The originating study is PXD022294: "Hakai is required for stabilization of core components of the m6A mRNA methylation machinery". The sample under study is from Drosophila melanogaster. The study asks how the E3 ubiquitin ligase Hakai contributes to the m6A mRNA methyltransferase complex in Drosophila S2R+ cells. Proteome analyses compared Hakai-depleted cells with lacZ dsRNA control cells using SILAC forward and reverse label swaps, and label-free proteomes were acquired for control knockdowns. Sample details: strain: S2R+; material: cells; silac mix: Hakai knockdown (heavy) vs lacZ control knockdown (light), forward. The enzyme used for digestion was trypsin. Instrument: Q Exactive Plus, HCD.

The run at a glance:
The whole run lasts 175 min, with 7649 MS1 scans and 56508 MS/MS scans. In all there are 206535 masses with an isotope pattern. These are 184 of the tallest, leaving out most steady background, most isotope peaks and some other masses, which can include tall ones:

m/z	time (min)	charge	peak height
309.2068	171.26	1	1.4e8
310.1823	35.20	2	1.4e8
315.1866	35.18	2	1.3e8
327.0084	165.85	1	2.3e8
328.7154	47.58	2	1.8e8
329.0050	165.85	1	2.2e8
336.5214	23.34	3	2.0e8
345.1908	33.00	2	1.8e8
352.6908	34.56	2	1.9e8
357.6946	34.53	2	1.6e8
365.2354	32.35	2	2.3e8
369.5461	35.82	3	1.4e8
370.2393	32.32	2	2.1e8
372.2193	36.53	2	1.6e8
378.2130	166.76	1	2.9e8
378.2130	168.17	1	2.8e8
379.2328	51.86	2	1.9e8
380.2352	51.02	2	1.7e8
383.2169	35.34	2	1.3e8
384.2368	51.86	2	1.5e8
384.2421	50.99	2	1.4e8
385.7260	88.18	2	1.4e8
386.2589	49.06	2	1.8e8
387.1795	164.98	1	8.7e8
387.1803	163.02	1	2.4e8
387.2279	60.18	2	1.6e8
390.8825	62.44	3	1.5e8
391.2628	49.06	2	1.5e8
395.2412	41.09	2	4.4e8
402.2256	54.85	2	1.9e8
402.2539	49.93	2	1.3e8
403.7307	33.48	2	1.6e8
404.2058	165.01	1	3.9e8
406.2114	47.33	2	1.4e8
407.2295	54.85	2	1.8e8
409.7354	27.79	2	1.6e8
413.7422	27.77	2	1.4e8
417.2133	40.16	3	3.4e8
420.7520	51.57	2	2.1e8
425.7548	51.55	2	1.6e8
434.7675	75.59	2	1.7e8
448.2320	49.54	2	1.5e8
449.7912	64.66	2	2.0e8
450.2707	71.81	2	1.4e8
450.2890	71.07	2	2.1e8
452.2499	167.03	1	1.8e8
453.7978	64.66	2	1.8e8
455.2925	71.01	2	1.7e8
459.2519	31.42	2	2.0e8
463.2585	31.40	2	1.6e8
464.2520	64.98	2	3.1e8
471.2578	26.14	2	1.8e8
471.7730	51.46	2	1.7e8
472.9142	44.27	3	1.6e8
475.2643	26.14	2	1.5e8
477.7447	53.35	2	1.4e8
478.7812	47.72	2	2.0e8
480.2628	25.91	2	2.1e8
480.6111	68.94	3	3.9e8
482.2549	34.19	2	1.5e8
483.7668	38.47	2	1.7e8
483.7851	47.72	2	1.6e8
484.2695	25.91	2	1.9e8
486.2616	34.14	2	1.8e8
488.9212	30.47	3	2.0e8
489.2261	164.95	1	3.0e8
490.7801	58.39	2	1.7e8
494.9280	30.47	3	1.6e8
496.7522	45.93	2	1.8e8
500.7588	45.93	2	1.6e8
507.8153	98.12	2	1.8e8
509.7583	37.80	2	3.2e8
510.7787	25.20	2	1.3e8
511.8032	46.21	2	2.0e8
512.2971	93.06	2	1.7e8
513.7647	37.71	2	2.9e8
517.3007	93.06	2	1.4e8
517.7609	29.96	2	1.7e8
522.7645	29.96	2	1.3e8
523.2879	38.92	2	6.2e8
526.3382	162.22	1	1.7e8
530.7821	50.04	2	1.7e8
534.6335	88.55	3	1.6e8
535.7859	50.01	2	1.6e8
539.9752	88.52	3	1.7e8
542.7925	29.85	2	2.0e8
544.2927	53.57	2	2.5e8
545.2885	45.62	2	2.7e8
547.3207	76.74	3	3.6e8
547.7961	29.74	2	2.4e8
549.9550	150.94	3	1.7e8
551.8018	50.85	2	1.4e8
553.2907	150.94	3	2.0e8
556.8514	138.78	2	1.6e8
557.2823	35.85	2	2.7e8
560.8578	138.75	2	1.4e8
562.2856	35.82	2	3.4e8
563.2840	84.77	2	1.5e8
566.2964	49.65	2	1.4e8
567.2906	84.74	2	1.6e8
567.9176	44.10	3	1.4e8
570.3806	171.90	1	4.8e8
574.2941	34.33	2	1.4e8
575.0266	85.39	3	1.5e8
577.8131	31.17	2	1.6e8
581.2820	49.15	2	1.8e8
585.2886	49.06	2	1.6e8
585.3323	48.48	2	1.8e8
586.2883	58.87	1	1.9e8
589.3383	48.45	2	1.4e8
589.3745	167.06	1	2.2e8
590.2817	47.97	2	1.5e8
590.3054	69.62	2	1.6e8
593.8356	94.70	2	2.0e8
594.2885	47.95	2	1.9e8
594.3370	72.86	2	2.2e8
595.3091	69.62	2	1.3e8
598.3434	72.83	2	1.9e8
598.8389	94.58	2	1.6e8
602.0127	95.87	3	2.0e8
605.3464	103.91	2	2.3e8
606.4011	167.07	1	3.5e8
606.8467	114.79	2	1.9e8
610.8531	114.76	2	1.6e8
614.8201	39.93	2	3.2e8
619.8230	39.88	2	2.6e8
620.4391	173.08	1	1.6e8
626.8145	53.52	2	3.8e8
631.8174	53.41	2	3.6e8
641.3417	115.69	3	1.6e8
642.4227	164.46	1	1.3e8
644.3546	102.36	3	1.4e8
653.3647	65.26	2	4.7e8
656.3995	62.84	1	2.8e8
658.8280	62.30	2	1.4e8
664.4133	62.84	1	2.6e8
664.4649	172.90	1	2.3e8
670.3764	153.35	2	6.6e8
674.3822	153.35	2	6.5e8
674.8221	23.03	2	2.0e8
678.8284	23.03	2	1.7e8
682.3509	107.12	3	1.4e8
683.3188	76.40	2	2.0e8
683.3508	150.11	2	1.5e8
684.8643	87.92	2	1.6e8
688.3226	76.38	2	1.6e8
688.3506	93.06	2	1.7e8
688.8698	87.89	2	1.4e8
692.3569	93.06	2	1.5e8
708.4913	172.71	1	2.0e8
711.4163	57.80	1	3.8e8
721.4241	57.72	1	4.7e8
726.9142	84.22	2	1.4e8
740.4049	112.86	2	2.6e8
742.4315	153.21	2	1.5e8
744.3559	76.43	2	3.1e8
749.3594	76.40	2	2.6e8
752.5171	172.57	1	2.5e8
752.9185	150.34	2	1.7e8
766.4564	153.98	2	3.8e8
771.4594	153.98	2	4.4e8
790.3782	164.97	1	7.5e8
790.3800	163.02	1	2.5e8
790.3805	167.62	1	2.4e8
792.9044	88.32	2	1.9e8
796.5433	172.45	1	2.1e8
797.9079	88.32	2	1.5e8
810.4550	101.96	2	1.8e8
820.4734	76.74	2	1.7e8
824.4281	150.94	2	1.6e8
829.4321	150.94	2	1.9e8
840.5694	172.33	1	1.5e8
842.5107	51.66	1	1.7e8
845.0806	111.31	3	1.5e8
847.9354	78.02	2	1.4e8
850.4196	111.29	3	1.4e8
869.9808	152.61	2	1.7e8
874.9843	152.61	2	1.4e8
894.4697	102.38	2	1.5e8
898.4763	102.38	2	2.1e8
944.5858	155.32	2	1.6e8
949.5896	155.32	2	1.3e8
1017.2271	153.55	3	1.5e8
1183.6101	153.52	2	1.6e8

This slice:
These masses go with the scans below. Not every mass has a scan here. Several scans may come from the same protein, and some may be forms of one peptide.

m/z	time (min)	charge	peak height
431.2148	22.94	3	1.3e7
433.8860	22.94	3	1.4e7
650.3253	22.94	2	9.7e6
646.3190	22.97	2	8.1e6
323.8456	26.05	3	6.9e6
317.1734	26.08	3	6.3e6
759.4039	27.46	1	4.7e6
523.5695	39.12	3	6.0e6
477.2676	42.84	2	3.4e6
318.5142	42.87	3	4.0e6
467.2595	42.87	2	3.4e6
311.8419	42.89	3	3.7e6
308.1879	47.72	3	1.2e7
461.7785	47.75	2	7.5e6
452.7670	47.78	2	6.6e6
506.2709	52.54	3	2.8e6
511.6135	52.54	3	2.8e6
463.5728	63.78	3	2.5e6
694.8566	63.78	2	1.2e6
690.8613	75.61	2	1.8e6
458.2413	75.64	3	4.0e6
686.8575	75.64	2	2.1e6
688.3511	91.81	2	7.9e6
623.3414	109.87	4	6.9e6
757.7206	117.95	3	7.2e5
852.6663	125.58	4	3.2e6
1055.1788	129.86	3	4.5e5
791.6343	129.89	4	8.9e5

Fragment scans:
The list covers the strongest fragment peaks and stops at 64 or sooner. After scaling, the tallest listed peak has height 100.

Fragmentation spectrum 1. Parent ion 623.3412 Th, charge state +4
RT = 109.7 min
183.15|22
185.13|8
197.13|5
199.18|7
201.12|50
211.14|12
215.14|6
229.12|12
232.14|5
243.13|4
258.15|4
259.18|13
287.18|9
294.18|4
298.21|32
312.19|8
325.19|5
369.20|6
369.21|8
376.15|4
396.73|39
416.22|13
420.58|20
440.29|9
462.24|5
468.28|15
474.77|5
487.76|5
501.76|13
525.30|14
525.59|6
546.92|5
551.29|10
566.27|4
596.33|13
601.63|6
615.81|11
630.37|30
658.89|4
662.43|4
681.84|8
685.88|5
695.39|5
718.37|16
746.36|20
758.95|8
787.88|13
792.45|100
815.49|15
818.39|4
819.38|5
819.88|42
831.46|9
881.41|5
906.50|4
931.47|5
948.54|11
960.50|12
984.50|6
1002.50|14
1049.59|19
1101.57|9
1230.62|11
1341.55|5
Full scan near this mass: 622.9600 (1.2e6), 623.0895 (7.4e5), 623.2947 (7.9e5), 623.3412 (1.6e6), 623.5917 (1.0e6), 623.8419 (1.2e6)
ID: EKHEFFLAVEPITGVPVQVHGR with an M+1 precursor - high, 99%
Explained peaks: [(232.14, "y2"), (369.20, "y3"), (596.33, "y5"), (695.39, "y6"), (792.45, "y7"), (396.73, "y7++"), (948.54, "y9"), (474.77, "y9++"), (1049.59, "y10"), (525.30, "y10++"), (630.37, "y12++"), (420.58, "y12+++"), (258.15, "b2"), (818.39, "b6"), (931.47, "b7"), (1002.50, "b8"), (501.76, "b8++"), (1101.57, "b9"), (551.29, "b9++"), (1230.62, "b10"), (615.81, "b10++"), (685.88, "y13-H2O++"), (984.50, "b8-H2O"), (183.15, "internal PI-CO"), (185.13, "internal LA"), (197.13, "internal VP"), (201.12, "internal VE-CO"), (211.14, "internal PI"), (215.14, "internal IT"), (229.12, "internal VE"), (294.18, "internal PIT-H2O"), (312.19, "internal PIT"), (325.19, "internal PVQ"), (369.21, "internal PITG"), (468.28, "internal PITGV")]

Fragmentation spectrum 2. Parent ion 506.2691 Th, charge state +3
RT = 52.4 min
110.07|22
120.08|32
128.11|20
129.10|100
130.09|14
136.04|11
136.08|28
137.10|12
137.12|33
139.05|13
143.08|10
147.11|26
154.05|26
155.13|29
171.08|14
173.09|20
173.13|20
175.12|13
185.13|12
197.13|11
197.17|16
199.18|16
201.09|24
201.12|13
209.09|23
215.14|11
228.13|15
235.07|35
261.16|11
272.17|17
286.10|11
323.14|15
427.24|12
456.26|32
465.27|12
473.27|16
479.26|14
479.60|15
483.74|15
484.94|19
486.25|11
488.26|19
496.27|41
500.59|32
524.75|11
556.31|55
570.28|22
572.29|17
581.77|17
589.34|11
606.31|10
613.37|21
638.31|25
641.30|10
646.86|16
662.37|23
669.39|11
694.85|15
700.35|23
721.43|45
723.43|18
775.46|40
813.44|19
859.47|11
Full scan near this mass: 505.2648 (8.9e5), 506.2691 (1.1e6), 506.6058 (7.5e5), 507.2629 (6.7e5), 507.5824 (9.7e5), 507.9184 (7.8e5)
ID: KIINFM(+15.99)LNHEGGK - high, 99%
Explained peaks: [(147.11, "y1"), (261.16, "y3"), (641.30, "y6"), (524.75, "y9++"), (581.77, "y10++"), (638.31, "y11++"), (694.85, "y12++"), (129.10, "y1-H2O"), (130.09, "y1-NH3"), (606.31, "y11-CH4SO++"), (859.47, "b7-NH3"), (484.94, "precursor-CH4SO+++"), (500.59, "precursor-NH3+++"), (110.07, "immonium H"), (120.08, "immonium F")]

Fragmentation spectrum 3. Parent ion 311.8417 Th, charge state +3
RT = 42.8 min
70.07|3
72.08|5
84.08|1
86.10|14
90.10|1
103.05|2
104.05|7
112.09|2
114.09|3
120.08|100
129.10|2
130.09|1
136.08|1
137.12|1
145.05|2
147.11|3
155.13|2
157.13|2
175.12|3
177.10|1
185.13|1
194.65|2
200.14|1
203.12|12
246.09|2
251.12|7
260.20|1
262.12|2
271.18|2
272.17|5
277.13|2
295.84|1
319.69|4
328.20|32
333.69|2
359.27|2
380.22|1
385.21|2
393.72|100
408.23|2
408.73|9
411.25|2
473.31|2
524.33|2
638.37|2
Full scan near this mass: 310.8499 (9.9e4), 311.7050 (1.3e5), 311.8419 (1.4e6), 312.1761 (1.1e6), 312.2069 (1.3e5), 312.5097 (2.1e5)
ID: FMNLRPR - high, 99%
Explained peaks: [(175.12, "y1"), (272.17, "y2"), (271.18, "y4++"), (328.20, "y5++"), (393.72, "y6++"), (411.25, "y3-NH3"), (524.33, "y4-NH3"), (638.37, "y5-NH3"), (319.69, "y5-NH3++"), (385.21, "y6-NH3++"), (251.12, "a2"), (246.09, "internal MN"), (70.07, "immonium P"), (86.10, "immonium L/I"), (104.05, "immonium M"), (112.09, "immonium R-NH3"), (120.08, "immonium F")]

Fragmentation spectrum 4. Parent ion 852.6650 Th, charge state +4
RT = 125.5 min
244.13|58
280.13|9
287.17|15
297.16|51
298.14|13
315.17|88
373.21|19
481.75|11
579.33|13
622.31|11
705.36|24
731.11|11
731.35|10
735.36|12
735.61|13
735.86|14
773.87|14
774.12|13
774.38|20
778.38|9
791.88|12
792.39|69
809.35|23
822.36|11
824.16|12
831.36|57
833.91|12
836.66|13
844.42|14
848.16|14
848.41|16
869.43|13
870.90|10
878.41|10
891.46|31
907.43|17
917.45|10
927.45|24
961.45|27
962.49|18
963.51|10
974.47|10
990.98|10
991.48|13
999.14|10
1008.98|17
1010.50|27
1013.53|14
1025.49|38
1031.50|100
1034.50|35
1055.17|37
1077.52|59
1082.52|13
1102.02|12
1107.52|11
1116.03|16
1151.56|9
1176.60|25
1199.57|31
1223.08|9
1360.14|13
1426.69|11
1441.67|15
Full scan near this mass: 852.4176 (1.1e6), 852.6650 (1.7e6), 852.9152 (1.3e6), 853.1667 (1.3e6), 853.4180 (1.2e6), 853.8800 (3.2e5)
ID: DKAPIYSSFPHFYLADQSYVDAVSGM(+15.99)KPEK with an M+1 precursor - high, 99%
Explained peaks: [(373.21, "y3"), (705.36, "y6"), (792.39, "y7"), (891.46, "y8"), (962.49, "y9"), (481.75, "y9++"), (1077.52, "y10"), (1176.60, "y11"), (1426.69, "y13"), (870.90, "y16++"), (927.45, "y17++"), (1008.98, "y18++"), (1082.52, "y19++"), (1199.57, "y21++"), (1360.14, "y24++"), (1441.67, "y25++"), (961.45, "y25+++"), (999.14, "y26+++"), (1031.50, "y27+++"), (773.87, "y27++++"), (1055.17, "y28+++"), (244.13, "b2"), (315.17, "b3"), (622.31, "b11++"), (833.91, "b14++"), (869.43, "b15++"), (990.98, "b17++"), (1034.50, "b18++"), (1116.03, "b19++"), (1223.08, "b21++"), (774.38, "y7-H2O"), (1013.53, "y10-CH4SO"), (297.16, "b3-H2O"), (298.14, "b3-NH3"), (844.42, "b8-H2O"), (1025.49, "b18-H2O++"), (1107.52, "b19-NH3++"), (287.17, "a3"), (848.16, "precursor-NH3++++"), (774.12, "y27++++ 13C"), (848.41, "precursor-NH3++++ 13C"), (991.48, "b17++ 13C")]

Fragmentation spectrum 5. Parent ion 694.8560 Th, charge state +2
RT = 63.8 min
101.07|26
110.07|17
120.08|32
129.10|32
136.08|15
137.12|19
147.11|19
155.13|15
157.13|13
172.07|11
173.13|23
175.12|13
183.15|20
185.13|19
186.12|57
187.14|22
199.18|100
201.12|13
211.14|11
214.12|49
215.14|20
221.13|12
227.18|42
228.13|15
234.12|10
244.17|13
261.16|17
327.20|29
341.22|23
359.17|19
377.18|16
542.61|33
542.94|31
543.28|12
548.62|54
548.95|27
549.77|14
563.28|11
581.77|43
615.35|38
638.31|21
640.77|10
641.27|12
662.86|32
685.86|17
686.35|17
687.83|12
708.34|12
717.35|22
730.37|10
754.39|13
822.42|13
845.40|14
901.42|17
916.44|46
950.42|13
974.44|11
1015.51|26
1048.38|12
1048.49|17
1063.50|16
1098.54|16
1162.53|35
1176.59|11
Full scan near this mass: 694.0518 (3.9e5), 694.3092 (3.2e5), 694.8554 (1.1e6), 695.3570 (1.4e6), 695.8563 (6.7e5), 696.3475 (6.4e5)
Relative to scan 2, the neutral mass is about 128.09 Da lighter. The peaks in common include scan 2's y1, y3, y10++ and y11++.
ID: IINFM(+15.99)LNHEGGK - high, 99%
Explained peaks: [(147.11, "y1"), (261.16, "y3"), (754.39, "y7"), (901.42, "y8"), (1048.49, "y9"), (1162.53, "y10"), (581.77, "y10++"), (638.31, "y11++"), (227.18, "b2"), (341.22, "b3"), (129.10, "y1-H2O"), (186.12, "y2-H2O"), (1098.54, "y10-CH4SO"), (549.77, "y10-CH4SO++"), (199.18, "a2"), (662.86, "precursor-CH4SO++"), (110.07, "immonium H"), (120.08, "immonium F")]

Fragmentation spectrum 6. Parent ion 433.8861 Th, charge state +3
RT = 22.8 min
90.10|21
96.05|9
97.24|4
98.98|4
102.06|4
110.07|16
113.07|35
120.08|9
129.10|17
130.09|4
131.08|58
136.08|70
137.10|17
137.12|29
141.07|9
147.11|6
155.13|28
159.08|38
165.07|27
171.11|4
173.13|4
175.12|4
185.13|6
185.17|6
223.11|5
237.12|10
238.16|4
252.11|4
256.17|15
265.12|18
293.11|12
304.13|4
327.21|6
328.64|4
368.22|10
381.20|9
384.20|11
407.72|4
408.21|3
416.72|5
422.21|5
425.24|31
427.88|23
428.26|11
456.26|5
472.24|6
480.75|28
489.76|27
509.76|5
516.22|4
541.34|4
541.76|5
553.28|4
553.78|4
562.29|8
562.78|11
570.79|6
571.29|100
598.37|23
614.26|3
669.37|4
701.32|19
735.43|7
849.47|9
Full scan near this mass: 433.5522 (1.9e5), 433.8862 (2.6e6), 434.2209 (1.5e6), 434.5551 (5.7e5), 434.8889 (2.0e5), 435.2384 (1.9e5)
ID: GTYENHGLTATK(+8.01) - high, 99%
Explained peaks: [(155.13, "y1"), (256.17, "y2"), (327.21, "y3"), (428.26, "y4"), (541.34, "y5"), (598.37, "y6"), (735.43, "y7"), (368.22, "y7++"), (849.47, "y8"), (425.24, "y8++"), (489.76, "y9++"), (571.29, "y10++"), (381.20, "y10+++"), (159.08, "b2"), (137.12, "y1-H2O"), (238.16, "y2-H2O"), (416.72, "y8-NH3++"), (480.75, "y9-H2O++"), (562.29, "y10-H2O++"), (562.78, "y10-NH3++"), (141.07, "b2-H2O"), (304.13, "b3-H2O"), (131.08, "a2"), (427.88, "precursor-H2O+++"), (171.11, "internal GL"), (237.12, "internal TY-CO"), (252.11, "internal NH"), (265.12, "internal TY"), (293.11, "internal YE"), (102.06, "immonium E"), (110.07, "immonium H"), (136.08, "immonium Y")]

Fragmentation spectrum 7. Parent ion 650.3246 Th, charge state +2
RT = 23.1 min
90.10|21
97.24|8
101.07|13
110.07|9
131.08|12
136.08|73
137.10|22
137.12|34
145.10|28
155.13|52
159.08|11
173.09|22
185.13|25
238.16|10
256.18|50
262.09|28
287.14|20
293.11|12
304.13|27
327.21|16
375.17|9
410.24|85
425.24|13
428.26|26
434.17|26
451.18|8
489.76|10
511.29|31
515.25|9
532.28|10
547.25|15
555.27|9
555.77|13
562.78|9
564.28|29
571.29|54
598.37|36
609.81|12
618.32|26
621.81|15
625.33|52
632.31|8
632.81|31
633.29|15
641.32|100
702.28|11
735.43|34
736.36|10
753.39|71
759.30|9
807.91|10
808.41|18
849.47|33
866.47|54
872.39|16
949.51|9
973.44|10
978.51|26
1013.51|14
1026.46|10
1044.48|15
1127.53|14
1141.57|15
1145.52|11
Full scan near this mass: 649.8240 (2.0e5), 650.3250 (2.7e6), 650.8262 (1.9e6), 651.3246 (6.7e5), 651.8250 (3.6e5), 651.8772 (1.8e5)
The same neutral mass as scan 6, in a different charge state and at about the same time. The peaks in common include scan 6's y3, y4, y6, y7, y8, y8++, y9++ and y10++.
ID: GTYENHGLTATK(+8.01) - high, 99%
Explained peaks: [(155.13, "y1"), (256.18, "y2"), (327.21, "y3"), (428.26, "y4"), (598.37, "y6"), (735.43, "y7"), (849.47, "y8"), (425.24, "y8++"), (978.51, "y9"), (489.76, "y9++"), (1141.57, "y10"), (571.29, "y10++"), (621.81, "y11++"), (159.08, "b2"), (451.18, "b4"), (702.28, "b6"), (759.30, "b7"), (872.39, "b8"), (973.44, "b9"), (1044.48, "b10"), (1145.52, "b11"), (137.12, "y1-H2O"), (238.16, "y2-H2O"), (562.78, "y10-NH3++"), (304.13, "b3-H2O"), (1026.46, "b10-H2O"), (131.08, "a2"), (641.32, "precursor-H2O++"), (145.10, "internal TA-CO"), (173.09, "internal TA"), (293.11, "internal YE"), (110.07, "immonium H"), (136.08, "immonium Y")]

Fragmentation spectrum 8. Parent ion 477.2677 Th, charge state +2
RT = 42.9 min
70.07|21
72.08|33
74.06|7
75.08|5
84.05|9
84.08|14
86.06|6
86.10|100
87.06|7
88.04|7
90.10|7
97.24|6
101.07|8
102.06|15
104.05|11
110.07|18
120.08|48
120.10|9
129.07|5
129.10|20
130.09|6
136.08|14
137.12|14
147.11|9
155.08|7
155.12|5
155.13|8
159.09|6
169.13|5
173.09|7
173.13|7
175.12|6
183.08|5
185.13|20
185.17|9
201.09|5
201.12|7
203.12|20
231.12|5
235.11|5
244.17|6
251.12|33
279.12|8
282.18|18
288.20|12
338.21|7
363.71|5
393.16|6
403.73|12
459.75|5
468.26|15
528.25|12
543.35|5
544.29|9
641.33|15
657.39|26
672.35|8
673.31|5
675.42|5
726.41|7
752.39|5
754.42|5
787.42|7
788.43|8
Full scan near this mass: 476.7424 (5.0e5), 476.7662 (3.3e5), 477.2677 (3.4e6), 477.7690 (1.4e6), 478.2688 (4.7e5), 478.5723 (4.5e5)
ID: FMNLR(+10.01)PR(+10.01) - low, 45%
Explained peaks: [(185.13, "y1"), (282.18, "y2"), (675.42, "y5"), (338.21, "y5++"), (403.73, "y6++"), (279.12, "b2"), (393.16, "b3"), (672.35, "b5"), (251.12, "a2"), (70.07, "immonium P"), (86.10, "immonium L/I"), (87.06, "immonium N"), (104.05, "immonium M"), (120.08, "immonium F")]

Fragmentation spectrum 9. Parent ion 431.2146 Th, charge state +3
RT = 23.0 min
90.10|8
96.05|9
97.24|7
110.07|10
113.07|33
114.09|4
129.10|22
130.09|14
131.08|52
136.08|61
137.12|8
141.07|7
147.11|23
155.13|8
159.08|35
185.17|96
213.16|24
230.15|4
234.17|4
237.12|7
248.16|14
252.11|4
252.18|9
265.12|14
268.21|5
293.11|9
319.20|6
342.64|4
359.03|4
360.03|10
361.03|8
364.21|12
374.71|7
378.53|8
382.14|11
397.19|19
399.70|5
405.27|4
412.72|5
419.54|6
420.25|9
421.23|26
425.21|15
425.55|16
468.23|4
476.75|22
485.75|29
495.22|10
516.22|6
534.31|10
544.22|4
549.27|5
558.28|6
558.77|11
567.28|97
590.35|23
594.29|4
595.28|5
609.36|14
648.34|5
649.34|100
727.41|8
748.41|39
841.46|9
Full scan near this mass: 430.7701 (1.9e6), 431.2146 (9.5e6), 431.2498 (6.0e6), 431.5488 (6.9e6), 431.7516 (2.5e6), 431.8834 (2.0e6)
Against scan 7, this peptide measures about 8.01 Da lighter. Recurring here: scan 7's b2. Shifted by that mass: that scan's y1 to 147.11, y2 to 248.16, y3 to 319.20, y4 to 420.25, y6 to 590.35.
ID: GTYENHGLTATK - high, 99%
Explained peaks: [(147.11, "y1"), (248.16, "y2"), (319.20, "y3"), (420.25, "y4"), (590.35, "y6"), (727.41, "y7"), (364.21, "y7++"), (841.46, "y8"), (421.23, "y8++"), (485.75, "y9++"), (567.28, "y10++"), (378.53, "y10+++"), (159.08, "b2"), (129.10, "y1-H2O"), (130.09, "y1-NH3"), (230.15, "y2-H2O"), (412.72, "y8-NH3++"), (476.75, "y9-H2O++"), (558.28, "y10-H2O++"), (558.77, "y10-NH3++"), (141.07, "b2-H2O"), (342.64, "b6-H2O++"), (131.08, "a2"), (425.21, "precursor-H2O+++"), (237.12, "internal TY-CO"), (252.11, "internal NH"), (265.12, "internal TY"), (293.11, "internal YE"), (544.22, "internal YENH"), (110.07, "immonium H"), (136.08, "immonium Y"), (425.55, "precursor-H2O+++ 13C")]

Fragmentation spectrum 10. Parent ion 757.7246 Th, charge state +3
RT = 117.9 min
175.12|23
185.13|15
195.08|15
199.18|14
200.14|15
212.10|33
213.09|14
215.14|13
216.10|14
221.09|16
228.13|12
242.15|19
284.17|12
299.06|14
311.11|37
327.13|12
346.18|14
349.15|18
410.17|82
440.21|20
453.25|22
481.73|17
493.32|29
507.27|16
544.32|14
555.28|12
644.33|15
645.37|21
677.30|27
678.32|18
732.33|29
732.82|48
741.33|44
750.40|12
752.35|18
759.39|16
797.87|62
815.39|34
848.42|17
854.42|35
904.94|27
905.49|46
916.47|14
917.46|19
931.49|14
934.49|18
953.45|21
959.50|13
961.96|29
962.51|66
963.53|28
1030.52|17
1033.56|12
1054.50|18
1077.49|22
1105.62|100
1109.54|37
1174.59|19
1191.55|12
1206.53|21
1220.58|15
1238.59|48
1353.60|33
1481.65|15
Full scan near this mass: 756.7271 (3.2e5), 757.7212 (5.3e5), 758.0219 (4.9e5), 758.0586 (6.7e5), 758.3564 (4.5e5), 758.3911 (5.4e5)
ID: NPDIK(+8.01)PNFVEM(+15.99)GPYTFLEK(+8.01) - fairly high, 90%
Explained peaks: [(284.17, "y2"), (544.32, "y4"), (645.37, "y5"), (905.49, "y7"), (453.25, "y7++"), (962.51, "y8"), (1109.54, "y9"), (555.28, "y9++"), (1238.59, "y10"), (848.42, "y14++"), (916.47, "y15++"), (1030.52, "y17++"), (212.10, "b2"), (327.13, "b3"), (440.21, "b4"), (934.49, "b8"), (1033.56, "b9"), (1174.59, "y10-CH4SO"), (1220.58, "y10-H2O"), (195.08, "b2-NH3"), (917.46, "b8-NH3")]

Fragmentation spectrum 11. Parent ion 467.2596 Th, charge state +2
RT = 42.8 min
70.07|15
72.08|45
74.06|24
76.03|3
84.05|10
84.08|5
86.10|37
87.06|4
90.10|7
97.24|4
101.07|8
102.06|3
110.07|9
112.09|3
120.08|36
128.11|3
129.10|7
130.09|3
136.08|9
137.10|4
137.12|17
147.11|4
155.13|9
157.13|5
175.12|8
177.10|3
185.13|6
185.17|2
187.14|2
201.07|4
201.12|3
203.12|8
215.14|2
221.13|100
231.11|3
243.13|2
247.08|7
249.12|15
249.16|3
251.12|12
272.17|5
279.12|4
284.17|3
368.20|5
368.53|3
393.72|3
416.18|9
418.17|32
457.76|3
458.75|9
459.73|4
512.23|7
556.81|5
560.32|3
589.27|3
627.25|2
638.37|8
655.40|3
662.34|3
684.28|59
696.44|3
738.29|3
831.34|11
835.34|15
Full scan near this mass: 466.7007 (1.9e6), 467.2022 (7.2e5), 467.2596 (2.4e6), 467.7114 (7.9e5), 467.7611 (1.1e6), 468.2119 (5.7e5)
Same neutral mass as scan 3, in a different charge state and at about the same time. Shared peaks include scan 3's y1, y2 and y6++.
ID: FMNLRPR - fairly high, 85%
Explained peaks: [(175.12, "y1"), (272.17, "y2"), (655.40, "y5"), (393.72, "y6++"), (279.12, "b2"), (662.34, "b5"), (638.37, "y5-NH3"), (251.12, "a2"), (70.07, "immonium P"), (86.10, "immonium L/I"), (87.06, "immonium N"), (112.09, "immonium R-NH3"), (120.08, "immonium F")]

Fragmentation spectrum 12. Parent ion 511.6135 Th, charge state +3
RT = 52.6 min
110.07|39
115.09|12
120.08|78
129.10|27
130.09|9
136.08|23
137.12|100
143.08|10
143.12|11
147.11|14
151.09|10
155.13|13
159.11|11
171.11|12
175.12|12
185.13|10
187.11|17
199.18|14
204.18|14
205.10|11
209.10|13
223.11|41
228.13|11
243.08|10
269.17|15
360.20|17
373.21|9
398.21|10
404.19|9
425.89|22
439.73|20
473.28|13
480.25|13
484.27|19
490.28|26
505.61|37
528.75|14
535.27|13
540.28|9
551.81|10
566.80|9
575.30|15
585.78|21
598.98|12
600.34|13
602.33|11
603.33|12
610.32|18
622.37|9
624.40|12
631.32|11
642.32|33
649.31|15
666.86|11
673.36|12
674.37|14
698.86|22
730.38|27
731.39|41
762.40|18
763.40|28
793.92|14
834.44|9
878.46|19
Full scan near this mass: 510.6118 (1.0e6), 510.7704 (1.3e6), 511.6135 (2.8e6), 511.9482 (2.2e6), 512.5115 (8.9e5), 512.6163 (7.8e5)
ID: K(+8.01)IINFM(+15.99)LNHEGGK(+8.01) - high, 99%
Explained peaks: [(155.13, "y1"), (269.17, "y3"), (398.21, "y4"), (535.27, "y5"), (649.31, "y6"), (762.40, "y7"), (528.75, "y9++"), (585.78, "y10++"), (642.32, "y11++"), (698.86, "y12++"), (624.40, "b5"), (137.12, "y1-H2O"), (610.32, "y11-CH4SO++"), (666.86, "y12-CH4SO++"), (490.28, "precursor-CH4SO+++"), (505.61, "precursor-H2O+++"), (110.07, "immonium H"), (120.08, "immonium F")]

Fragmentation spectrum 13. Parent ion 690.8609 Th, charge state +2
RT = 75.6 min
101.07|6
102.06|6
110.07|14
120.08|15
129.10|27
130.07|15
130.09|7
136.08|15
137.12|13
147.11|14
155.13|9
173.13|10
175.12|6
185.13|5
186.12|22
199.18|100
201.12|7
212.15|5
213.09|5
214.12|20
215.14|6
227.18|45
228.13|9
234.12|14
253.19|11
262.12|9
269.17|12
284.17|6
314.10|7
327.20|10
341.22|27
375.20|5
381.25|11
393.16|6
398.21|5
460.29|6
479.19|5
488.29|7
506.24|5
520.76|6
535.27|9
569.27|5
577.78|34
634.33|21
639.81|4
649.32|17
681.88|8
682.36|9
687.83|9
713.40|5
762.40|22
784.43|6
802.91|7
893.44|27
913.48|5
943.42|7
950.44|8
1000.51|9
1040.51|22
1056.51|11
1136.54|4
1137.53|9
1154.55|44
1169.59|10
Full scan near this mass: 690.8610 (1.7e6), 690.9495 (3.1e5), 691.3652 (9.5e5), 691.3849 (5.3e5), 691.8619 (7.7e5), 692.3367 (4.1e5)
Relative to scan 5, the neutral mass is about 7.99 Da lighter. The peaks in common include scan 5's b2 and b3. Moved by the same mass, divided by the ion's charge: scan 5's y8 to 893.44, y9 to 1040.51, y10 to 1154.55, y10++ to 577.78, y11++ to 634.33.
ID: IINFMLNHEGGK(+8.01) - fairly high, 90%
Explained peaks: [(155.13, "y1"), (212.15, "y2"), (269.17, "y3"), (398.21, "y4"), (535.27, "y5"), (649.32, "y6"), (762.40, "y7"), (893.44, "y8"), (1040.51, "y9"), (520.76, "y9++"), (1154.55, "y10"), (577.78, "y10++"), (634.33, "y11++"), (227.18, "b2"), (341.22, "b3"), (488.29, "b4"), (137.12, "y1-H2O"), (1136.54, "y10-H2O"), (1137.53, "y10-NH3"), (569.27, "y10-NH3++"), (199.18, "a2"), (460.29, "a4"), (228.13, "internal IN"), (234.12, "internal NF-CO"), (262.12, "internal NF"), (375.20, "internal INF"), (393.16, "internal NFM"), (506.24, "internal INFM"), (102.06, "immonium E"), (110.07, "immonium H"), (120.08, "immonium F")]

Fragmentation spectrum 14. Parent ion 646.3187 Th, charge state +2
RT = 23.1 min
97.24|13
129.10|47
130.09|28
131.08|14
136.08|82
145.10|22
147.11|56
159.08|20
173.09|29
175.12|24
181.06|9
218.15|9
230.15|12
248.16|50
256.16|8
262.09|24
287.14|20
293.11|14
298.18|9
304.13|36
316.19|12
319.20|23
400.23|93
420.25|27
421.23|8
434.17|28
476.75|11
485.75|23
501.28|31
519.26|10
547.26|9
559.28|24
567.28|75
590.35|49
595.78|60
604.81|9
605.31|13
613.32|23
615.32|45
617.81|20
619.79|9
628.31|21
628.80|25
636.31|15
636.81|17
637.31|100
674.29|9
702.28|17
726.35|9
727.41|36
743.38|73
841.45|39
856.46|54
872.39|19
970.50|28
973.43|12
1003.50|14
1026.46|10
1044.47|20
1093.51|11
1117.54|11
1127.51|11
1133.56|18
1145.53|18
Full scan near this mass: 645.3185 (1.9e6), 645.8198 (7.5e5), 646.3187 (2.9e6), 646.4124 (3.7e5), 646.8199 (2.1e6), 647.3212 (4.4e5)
The same neutral mass as scan 9, in a different charge state and at about the same time. Recurring here: that scan's y3, y4, y6, y7, y8, y8++, y9++ and y10++.
ID: GTYENHGLTATK - high, 99%
Explained peaks: [(147.11, "y1"), (248.16, "y2"), (319.20, "y3"), (420.25, "y4"), (590.35, "y6"), (727.41, "y7"), (841.45, "y8"), (421.23, "y8++"), (970.50, "y9"), (485.75, "y9++"), (1133.56, "y10"), (567.28, "y10++"), (617.81, "y11++"), (159.08, "b2"), (702.28, "b6"), (872.39, "b8"), (973.43, "b9"), (1044.47, "b10"), (1145.53, "b11"), (129.10, "y1-H2O"), (130.09, "y1-NH3"), (230.15, "y2-H2O"), (476.75, "y9-H2O++"), (304.13, "b3-H2O"), (1026.46, "b10-H2O"), (1127.51, "b11-H2O"), (131.08, "a2"), (674.29, "a6"), (637.31, "precursor-H2O++"), (293.11, "internal YE"), (136.08, "immonium Y")]
Probable co-eluting peptide: TANM(+15.99)LQNTPQR/2 at m/z 645.32, with b2 173.09, y1 175.12, b3 287.14, y3 400.23, b4 434.17, y4 501.28, b5 547.26, y5 615.32, y6 743.38, y7 856.46, y8 1003.50, y9 1117.54

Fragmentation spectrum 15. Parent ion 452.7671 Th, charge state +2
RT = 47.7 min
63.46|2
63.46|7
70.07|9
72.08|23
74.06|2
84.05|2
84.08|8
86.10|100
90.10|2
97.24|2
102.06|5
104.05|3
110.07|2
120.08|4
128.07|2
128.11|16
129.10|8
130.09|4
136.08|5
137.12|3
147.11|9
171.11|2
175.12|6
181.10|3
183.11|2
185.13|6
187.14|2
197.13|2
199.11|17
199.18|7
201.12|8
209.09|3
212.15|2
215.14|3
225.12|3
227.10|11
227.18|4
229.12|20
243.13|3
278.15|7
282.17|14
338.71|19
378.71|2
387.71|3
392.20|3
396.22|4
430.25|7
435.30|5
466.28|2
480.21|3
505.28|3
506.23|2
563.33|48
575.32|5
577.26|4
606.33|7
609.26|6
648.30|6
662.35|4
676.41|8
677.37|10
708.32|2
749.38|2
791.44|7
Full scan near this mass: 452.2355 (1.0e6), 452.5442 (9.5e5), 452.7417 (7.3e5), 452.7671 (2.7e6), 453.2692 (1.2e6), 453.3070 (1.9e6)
ID: IDIPYKR - medium, 70%
Explained peaks: [(175.12, "y1"), (466.28, "y3"), (563.33, "y4"), (282.17, "y4++"), (676.41, "y5"), (338.71, "y5++"), (791.44, "y6"), (396.22, "y6++"), (229.12, "b2"), (387.71, "y6-NH3++"), (201.12, "a2"), (70.07, "immonium P"), (84.08, "immonium K-NH3"), (86.10, "immonium L/I"), (136.08, "immonium Y")]

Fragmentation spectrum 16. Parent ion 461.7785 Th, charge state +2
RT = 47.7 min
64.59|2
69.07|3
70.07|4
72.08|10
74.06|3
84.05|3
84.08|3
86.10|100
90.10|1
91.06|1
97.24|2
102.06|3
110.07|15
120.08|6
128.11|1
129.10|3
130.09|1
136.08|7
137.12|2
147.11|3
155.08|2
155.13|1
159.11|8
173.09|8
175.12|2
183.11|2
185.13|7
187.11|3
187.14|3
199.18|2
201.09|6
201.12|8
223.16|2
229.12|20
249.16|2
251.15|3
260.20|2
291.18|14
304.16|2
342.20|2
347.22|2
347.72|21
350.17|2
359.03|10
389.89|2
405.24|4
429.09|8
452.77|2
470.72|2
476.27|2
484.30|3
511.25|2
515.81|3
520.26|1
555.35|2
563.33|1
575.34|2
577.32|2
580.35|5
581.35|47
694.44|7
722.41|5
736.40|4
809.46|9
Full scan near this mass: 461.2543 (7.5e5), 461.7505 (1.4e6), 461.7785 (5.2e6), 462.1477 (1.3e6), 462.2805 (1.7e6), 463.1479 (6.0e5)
ID: IDIPYK(+8.01)R(+10.01) - high, 98%
Explained peaks: [(185.13, "y1"), (484.30, "y3"), (581.35, "y4"), (291.18, "y4++"), (694.44, "y5"), (347.72, "y5++"), (809.46, "y6"), (405.24, "y6++"), (229.12, "b2"), (342.20, "b3"), (201.12, "a2"), (452.77, "precursor-H2O++"), (70.07, "immonium P"), (86.10, "immonium L/I"), (136.08, "immonium Y")]

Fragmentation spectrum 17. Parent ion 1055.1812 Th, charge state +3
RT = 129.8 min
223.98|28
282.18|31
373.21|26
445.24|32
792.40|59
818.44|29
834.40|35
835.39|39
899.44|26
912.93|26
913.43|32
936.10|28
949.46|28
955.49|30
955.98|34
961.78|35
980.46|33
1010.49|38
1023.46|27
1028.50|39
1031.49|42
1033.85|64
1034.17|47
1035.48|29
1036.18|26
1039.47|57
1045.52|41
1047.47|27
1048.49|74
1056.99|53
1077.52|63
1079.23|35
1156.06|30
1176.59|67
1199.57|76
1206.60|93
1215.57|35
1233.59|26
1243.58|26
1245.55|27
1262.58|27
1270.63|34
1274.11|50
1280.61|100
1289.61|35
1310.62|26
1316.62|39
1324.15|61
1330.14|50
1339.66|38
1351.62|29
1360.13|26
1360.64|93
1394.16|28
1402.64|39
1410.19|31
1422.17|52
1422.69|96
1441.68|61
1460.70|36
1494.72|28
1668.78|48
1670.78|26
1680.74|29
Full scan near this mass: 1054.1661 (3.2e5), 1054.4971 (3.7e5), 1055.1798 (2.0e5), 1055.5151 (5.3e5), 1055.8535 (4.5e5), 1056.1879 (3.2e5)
ID: APIYSSFPHFYLADQSYVDAVSGM(+15.99)KPEK - fairly high, 90%
Explained peaks: [(373.21, "y3"), (792.40, "y7"), (1077.52, "y10"), (1176.59, "y11"), (1339.66, "y12"), (835.39, "y15++"), (1199.57, "y21++"), (1316.62, "y23++"), (1360.13, "y24++"), (1441.68, "y25++"), (1031.49, "y27+++"), (282.18, "b3"), (445.24, "b4"), (1310.62, "b11"), (1494.72, "b13"), (912.93, "b16++"), (1351.62, "y24-NH3++"), (1035.48, "b18-NH3++"), (913.43, "b16++ 13C")]

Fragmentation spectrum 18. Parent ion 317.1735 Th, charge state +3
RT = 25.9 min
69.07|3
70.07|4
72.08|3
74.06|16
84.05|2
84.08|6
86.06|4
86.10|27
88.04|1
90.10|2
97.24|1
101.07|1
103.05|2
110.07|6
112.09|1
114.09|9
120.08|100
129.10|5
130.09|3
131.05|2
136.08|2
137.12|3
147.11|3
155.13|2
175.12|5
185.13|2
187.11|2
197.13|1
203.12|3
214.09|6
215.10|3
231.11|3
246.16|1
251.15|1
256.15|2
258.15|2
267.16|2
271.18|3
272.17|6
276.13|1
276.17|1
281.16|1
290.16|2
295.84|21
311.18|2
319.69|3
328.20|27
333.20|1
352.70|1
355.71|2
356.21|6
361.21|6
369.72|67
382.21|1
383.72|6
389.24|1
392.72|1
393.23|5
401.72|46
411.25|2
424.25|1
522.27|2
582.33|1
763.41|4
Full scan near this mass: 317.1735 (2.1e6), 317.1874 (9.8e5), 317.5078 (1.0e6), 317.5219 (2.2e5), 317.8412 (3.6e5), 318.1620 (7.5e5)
Compared with scan 11, this peptide measures about 15.99 Da heavier. Shared peaks include that scan's y1 and y2. Moved by the same mass, divided by the ion's charge: scan 11's y6++ to 401.72.
ID: FM(+15.99)NLRPR - fairly high, 95%
Explained peaks: [(175.12, "y1"), (272.17, "y2"), (271.18, "y4++"), (328.20, "y5++"), (401.72, "y6++"), (411.25, "y3-NH3"), (319.69, "y5-NH3++"), (369.72, "y6-CH4SO++"), (231.11, "b2-CH4SO"), (295.84, "precursor-CH4SO+++"), (70.07, "immonium P"), (86.10, "immonium L/I"), (112.09, "immonium R-NH3"), (120.08, "immonium F")]

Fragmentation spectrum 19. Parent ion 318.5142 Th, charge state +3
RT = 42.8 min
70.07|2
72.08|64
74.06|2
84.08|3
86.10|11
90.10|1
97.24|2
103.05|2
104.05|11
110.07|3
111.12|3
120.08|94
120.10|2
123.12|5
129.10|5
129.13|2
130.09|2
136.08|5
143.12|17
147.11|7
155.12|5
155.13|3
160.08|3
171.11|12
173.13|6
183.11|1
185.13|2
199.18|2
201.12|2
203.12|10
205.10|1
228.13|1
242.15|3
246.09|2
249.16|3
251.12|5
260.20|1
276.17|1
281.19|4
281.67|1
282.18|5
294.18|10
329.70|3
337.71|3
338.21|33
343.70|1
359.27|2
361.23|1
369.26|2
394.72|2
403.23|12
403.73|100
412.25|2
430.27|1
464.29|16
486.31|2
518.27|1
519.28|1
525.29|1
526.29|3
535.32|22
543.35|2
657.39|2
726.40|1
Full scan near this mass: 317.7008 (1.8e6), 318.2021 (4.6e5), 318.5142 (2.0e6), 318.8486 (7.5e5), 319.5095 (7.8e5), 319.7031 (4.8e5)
Against scan 3, this peptide measures about 20.02 Da heavier. Moved by the same mass, divided by the ion's charge: that scan's y4++ to 281.19, y5++ to 338.21, y6++ to 403.73.
ID: FMNLR(+10.01)PR(+10.01) - fairly high, 95%
Explained peaks: [(185.13, "y1"), (282.18, "y2"), (281.19, "y4++"), (338.21, "y5++"), (403.73, "y6++"), (329.70, "y5-NH3++"), (251.12, "a2"), (228.13, "internal NL"), (246.09, "internal MN"), (525.29, "internal MNLR(+10.01)"), (70.07, "immonium P"), (86.10, "immonium L/I"), (104.05, "immonium M"), (120.08, "immonium F")]

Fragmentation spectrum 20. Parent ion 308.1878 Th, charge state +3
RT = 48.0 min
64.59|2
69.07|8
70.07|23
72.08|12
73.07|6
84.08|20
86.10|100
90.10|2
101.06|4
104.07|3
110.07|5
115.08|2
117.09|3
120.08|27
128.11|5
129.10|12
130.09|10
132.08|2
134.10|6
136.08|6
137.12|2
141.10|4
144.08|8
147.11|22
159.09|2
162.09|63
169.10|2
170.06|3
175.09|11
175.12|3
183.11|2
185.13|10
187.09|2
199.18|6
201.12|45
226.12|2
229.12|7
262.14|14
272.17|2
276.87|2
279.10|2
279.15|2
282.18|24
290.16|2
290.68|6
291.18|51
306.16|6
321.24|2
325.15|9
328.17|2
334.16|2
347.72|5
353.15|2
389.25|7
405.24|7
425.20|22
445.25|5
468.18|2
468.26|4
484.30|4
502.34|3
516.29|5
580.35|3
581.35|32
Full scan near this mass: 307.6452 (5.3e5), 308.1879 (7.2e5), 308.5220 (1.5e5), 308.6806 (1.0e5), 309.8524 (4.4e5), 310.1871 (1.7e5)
Same neutral mass as scan 16, at another charge and at about the same time. Recurring here: that scan's b2, y1, y3, y4, y4++, y5++ and y6++.
ID: IDIPYK(+8.01)R(+10.01) - high, 99%
Explained peaks: [(185.13, "y1"), (321.24, "y2"), (484.30, "y3"), (581.35, "y4"), (291.18, "y4++"), (347.72, "y5++"), (405.24, "y6++"), (229.12, "b2"), (201.12, "a2"), (70.07, "immonium P"), (86.10, "immonium L/I"), (136.08, "immonium Y")]

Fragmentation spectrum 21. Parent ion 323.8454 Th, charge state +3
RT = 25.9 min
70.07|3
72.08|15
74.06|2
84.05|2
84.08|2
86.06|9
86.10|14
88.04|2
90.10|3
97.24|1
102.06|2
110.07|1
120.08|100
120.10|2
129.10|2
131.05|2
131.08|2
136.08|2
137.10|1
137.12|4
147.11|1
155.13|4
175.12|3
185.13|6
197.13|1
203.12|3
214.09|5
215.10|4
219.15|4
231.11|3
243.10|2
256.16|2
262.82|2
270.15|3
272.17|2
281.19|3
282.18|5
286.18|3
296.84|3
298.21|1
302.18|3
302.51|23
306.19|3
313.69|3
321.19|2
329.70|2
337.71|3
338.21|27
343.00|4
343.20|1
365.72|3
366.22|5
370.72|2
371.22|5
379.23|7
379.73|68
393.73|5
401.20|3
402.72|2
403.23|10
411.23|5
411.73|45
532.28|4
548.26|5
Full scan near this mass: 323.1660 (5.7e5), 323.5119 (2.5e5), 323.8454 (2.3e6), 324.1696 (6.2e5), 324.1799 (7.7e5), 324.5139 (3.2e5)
Relative to scan 19, the neutral mass is about 15.99 Da heavier. Recurring here: scan 19's y1, y2, y4++ and y5++. Moved by the same mass, divided by the ion's charge: that scan's y6++ to 411.73.
ID: FM(+15.99)NLR(+10.01)PR(+10.01) - fairly high, 95%
Explained peaks: [(185.13, "y1"), (282.18, "y2"), (281.19, "y4++"), (338.21, "y5++"), (411.73, "y6++"), (329.70, "y5-NH3++"), (379.73, "y6-CH4SO++"), (231.11, "b2-CH4SO"), (302.51, "precursor-CH4SO+++"), (70.07, "immonium P"), (86.10, "immonium L/I"), (120.08, "immonium F")]

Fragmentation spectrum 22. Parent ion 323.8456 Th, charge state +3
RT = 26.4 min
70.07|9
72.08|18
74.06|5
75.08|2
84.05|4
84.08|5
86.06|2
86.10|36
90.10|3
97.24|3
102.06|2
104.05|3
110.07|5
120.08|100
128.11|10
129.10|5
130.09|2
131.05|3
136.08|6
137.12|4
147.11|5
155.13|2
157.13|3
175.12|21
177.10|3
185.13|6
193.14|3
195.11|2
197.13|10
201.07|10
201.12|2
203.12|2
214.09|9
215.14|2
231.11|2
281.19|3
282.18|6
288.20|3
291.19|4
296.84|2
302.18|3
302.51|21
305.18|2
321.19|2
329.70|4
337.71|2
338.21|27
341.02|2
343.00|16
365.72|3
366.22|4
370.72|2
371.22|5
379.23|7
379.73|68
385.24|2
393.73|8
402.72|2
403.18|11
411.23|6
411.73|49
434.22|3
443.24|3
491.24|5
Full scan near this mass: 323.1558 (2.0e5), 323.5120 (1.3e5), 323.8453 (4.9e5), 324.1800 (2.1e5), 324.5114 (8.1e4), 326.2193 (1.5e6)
The same precursor as scan 21 and at about the same time. The peaks in common include scan 21's y1, y2, y4++, y5++ and y6++.
ID: FM(+15.99)NLR(+10.01)PR(+10.01) - fairly high, 95%
Explained peaks: [(185.13, "y1"), (282.18, "y2"), (281.19, "y4++"), (338.21, "y5++"), (411.73, "y6++"), (329.70, "y5-NH3++"), (379.73, "y6-CH4SO++"), (231.11, "b2-CH4SO"), (302.51, "precursor-CH4SO+++"), (70.07, "immonium P"), (86.10, "immonium L/I"), (104.05, "immonium M"), (120.08, "immonium F")]

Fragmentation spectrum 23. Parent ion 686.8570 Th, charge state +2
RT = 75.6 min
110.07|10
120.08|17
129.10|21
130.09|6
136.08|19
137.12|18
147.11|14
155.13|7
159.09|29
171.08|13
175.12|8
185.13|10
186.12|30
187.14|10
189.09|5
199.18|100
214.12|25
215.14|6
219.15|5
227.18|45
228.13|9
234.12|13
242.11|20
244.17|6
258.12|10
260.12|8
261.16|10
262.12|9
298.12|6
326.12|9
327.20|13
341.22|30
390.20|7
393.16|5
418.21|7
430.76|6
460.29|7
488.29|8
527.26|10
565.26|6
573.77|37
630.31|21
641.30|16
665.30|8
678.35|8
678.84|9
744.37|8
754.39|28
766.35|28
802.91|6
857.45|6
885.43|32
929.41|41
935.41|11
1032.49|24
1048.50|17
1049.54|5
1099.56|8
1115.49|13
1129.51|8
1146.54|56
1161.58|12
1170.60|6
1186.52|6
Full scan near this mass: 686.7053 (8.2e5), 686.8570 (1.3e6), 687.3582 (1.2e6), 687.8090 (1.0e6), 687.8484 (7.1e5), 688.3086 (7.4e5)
Relative to scan 13, the neutral mass is about 8.01 Da lighter. Recurring here: that scan's b2, b3 and b4. Shifted by that mass: scan 13's y3 to 261.16, y4 to 390.20, y5 to 527.26, y6 to 641.30, y7 to 754.39.
ID: IINFMLNHEGGK - high, 99%
Explained peaks: [(147.11, "y1"), (261.16, "y3"), (390.20, "y4"), (527.26, "y5"), (641.30, "y6"), (754.39, "y7"), (885.43, "y8"), (1032.49, "y9"), (1146.54, "y10"), (573.77, "y10++"), (630.31, "y11++"), (227.18, "b2"), (341.22, "b3"), (488.29, "b4"), (129.10, "y1-H2O"), (130.09, "y1-NH3"), (186.12, "y2-H2O"), (1129.51, "y10-NH3"), (565.26, "y10-NH3++"), (199.18, "a2"), (460.29, "a4"), (678.35, "precursor-NH3++"), (228.13, "internal IN"), (234.12, "internal NF-CO"), (262.12, "internal NF"), (393.16, "internal NFM"), (110.07, "immonium H"), (120.08, "immonium F")]
Probable co-eluting peptide: TSAWYTNDNFR/2 at m/z 687.81, with y1 175.12, b2 189.09, b3 260.12, y5 665.30, y6 766.35, y7 929.41, y8 1115.49, y9 1186.52

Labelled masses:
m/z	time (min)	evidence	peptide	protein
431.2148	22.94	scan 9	GTYENHGLTATK	crq
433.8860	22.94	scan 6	GTYENHGLTATK(+8.01)	crq
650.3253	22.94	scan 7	GTYENHGLTATK(+8.01)	crq
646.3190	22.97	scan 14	GTYENHGLTATK	crq
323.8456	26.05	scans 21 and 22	FM(+15.99)NLR(+10.01)PR(+10.01)	crq
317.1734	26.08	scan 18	FM(+15.99)NLRPR	crq
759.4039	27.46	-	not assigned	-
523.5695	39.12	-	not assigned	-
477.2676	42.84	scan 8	FMNLR(+10.01)PR(+10.01) (only a guess)	crq, if the peptide is right
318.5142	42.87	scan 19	FMNLR(+10.01)PR(+10.01)	crq
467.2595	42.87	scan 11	FMNLRPR	crq
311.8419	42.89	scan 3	FMNLRPR	crq
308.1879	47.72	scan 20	IDIPYK(+8.01)R(+10.01)	crq
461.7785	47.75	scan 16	IDIPYK(+8.01)R(+10.01)	crq
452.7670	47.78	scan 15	IDIPYKR (uncertain)	crq, if the peptide is right
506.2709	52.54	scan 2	KIINFM(+15.99)LNHEGGK	crq
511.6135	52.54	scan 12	K(+8.01)IINFM(+15.99)LNHEGGK(+8.01)	crq
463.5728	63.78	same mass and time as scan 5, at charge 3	IINFM(+15.99)LNHEGGK	crq
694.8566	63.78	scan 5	IINFM(+15.99)LNHEGGK	crq
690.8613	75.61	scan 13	IINFMLNHEGGK(+8.01)	crq
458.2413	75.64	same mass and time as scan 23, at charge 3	IINFMLNHEGGK	crq
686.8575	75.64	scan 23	IINFMLNHEGGK	crq
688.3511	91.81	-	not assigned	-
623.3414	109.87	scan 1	EKHEFFLAVEPITGVPVQVHGR with an M+1 precursor	crq
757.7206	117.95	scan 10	NPDIK(+8.01)PNFVEM(+15.99)GPYTFLEK(+8.01)	crq
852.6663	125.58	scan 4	DKAPIYSSFPHFYLADQSYVDAVSGM(+15.99)KPEK with an M+1 precursor	crq
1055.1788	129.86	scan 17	APIYSSFPHFYLADQSYVDAVSGM(+15.99)KPEK	crq
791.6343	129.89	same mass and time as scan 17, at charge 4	APIYSSFPHFYLADQSYVDAVSGM(+15.99)KPEK	crq

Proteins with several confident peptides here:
- Scans 1, 2, 3, 4, 5, 6, 7, 9, 10, 11, 12, 13, 14, 16, 17, 18, 19, 20, 21, 22 and 23: 9 peptides of Protein croquemort (crq, Q27367). These scans cover residues 81-99, 159-171, 202-208, 287-305 and 347-398 of its 491 residues. Scans 8 and 15 may belong here too.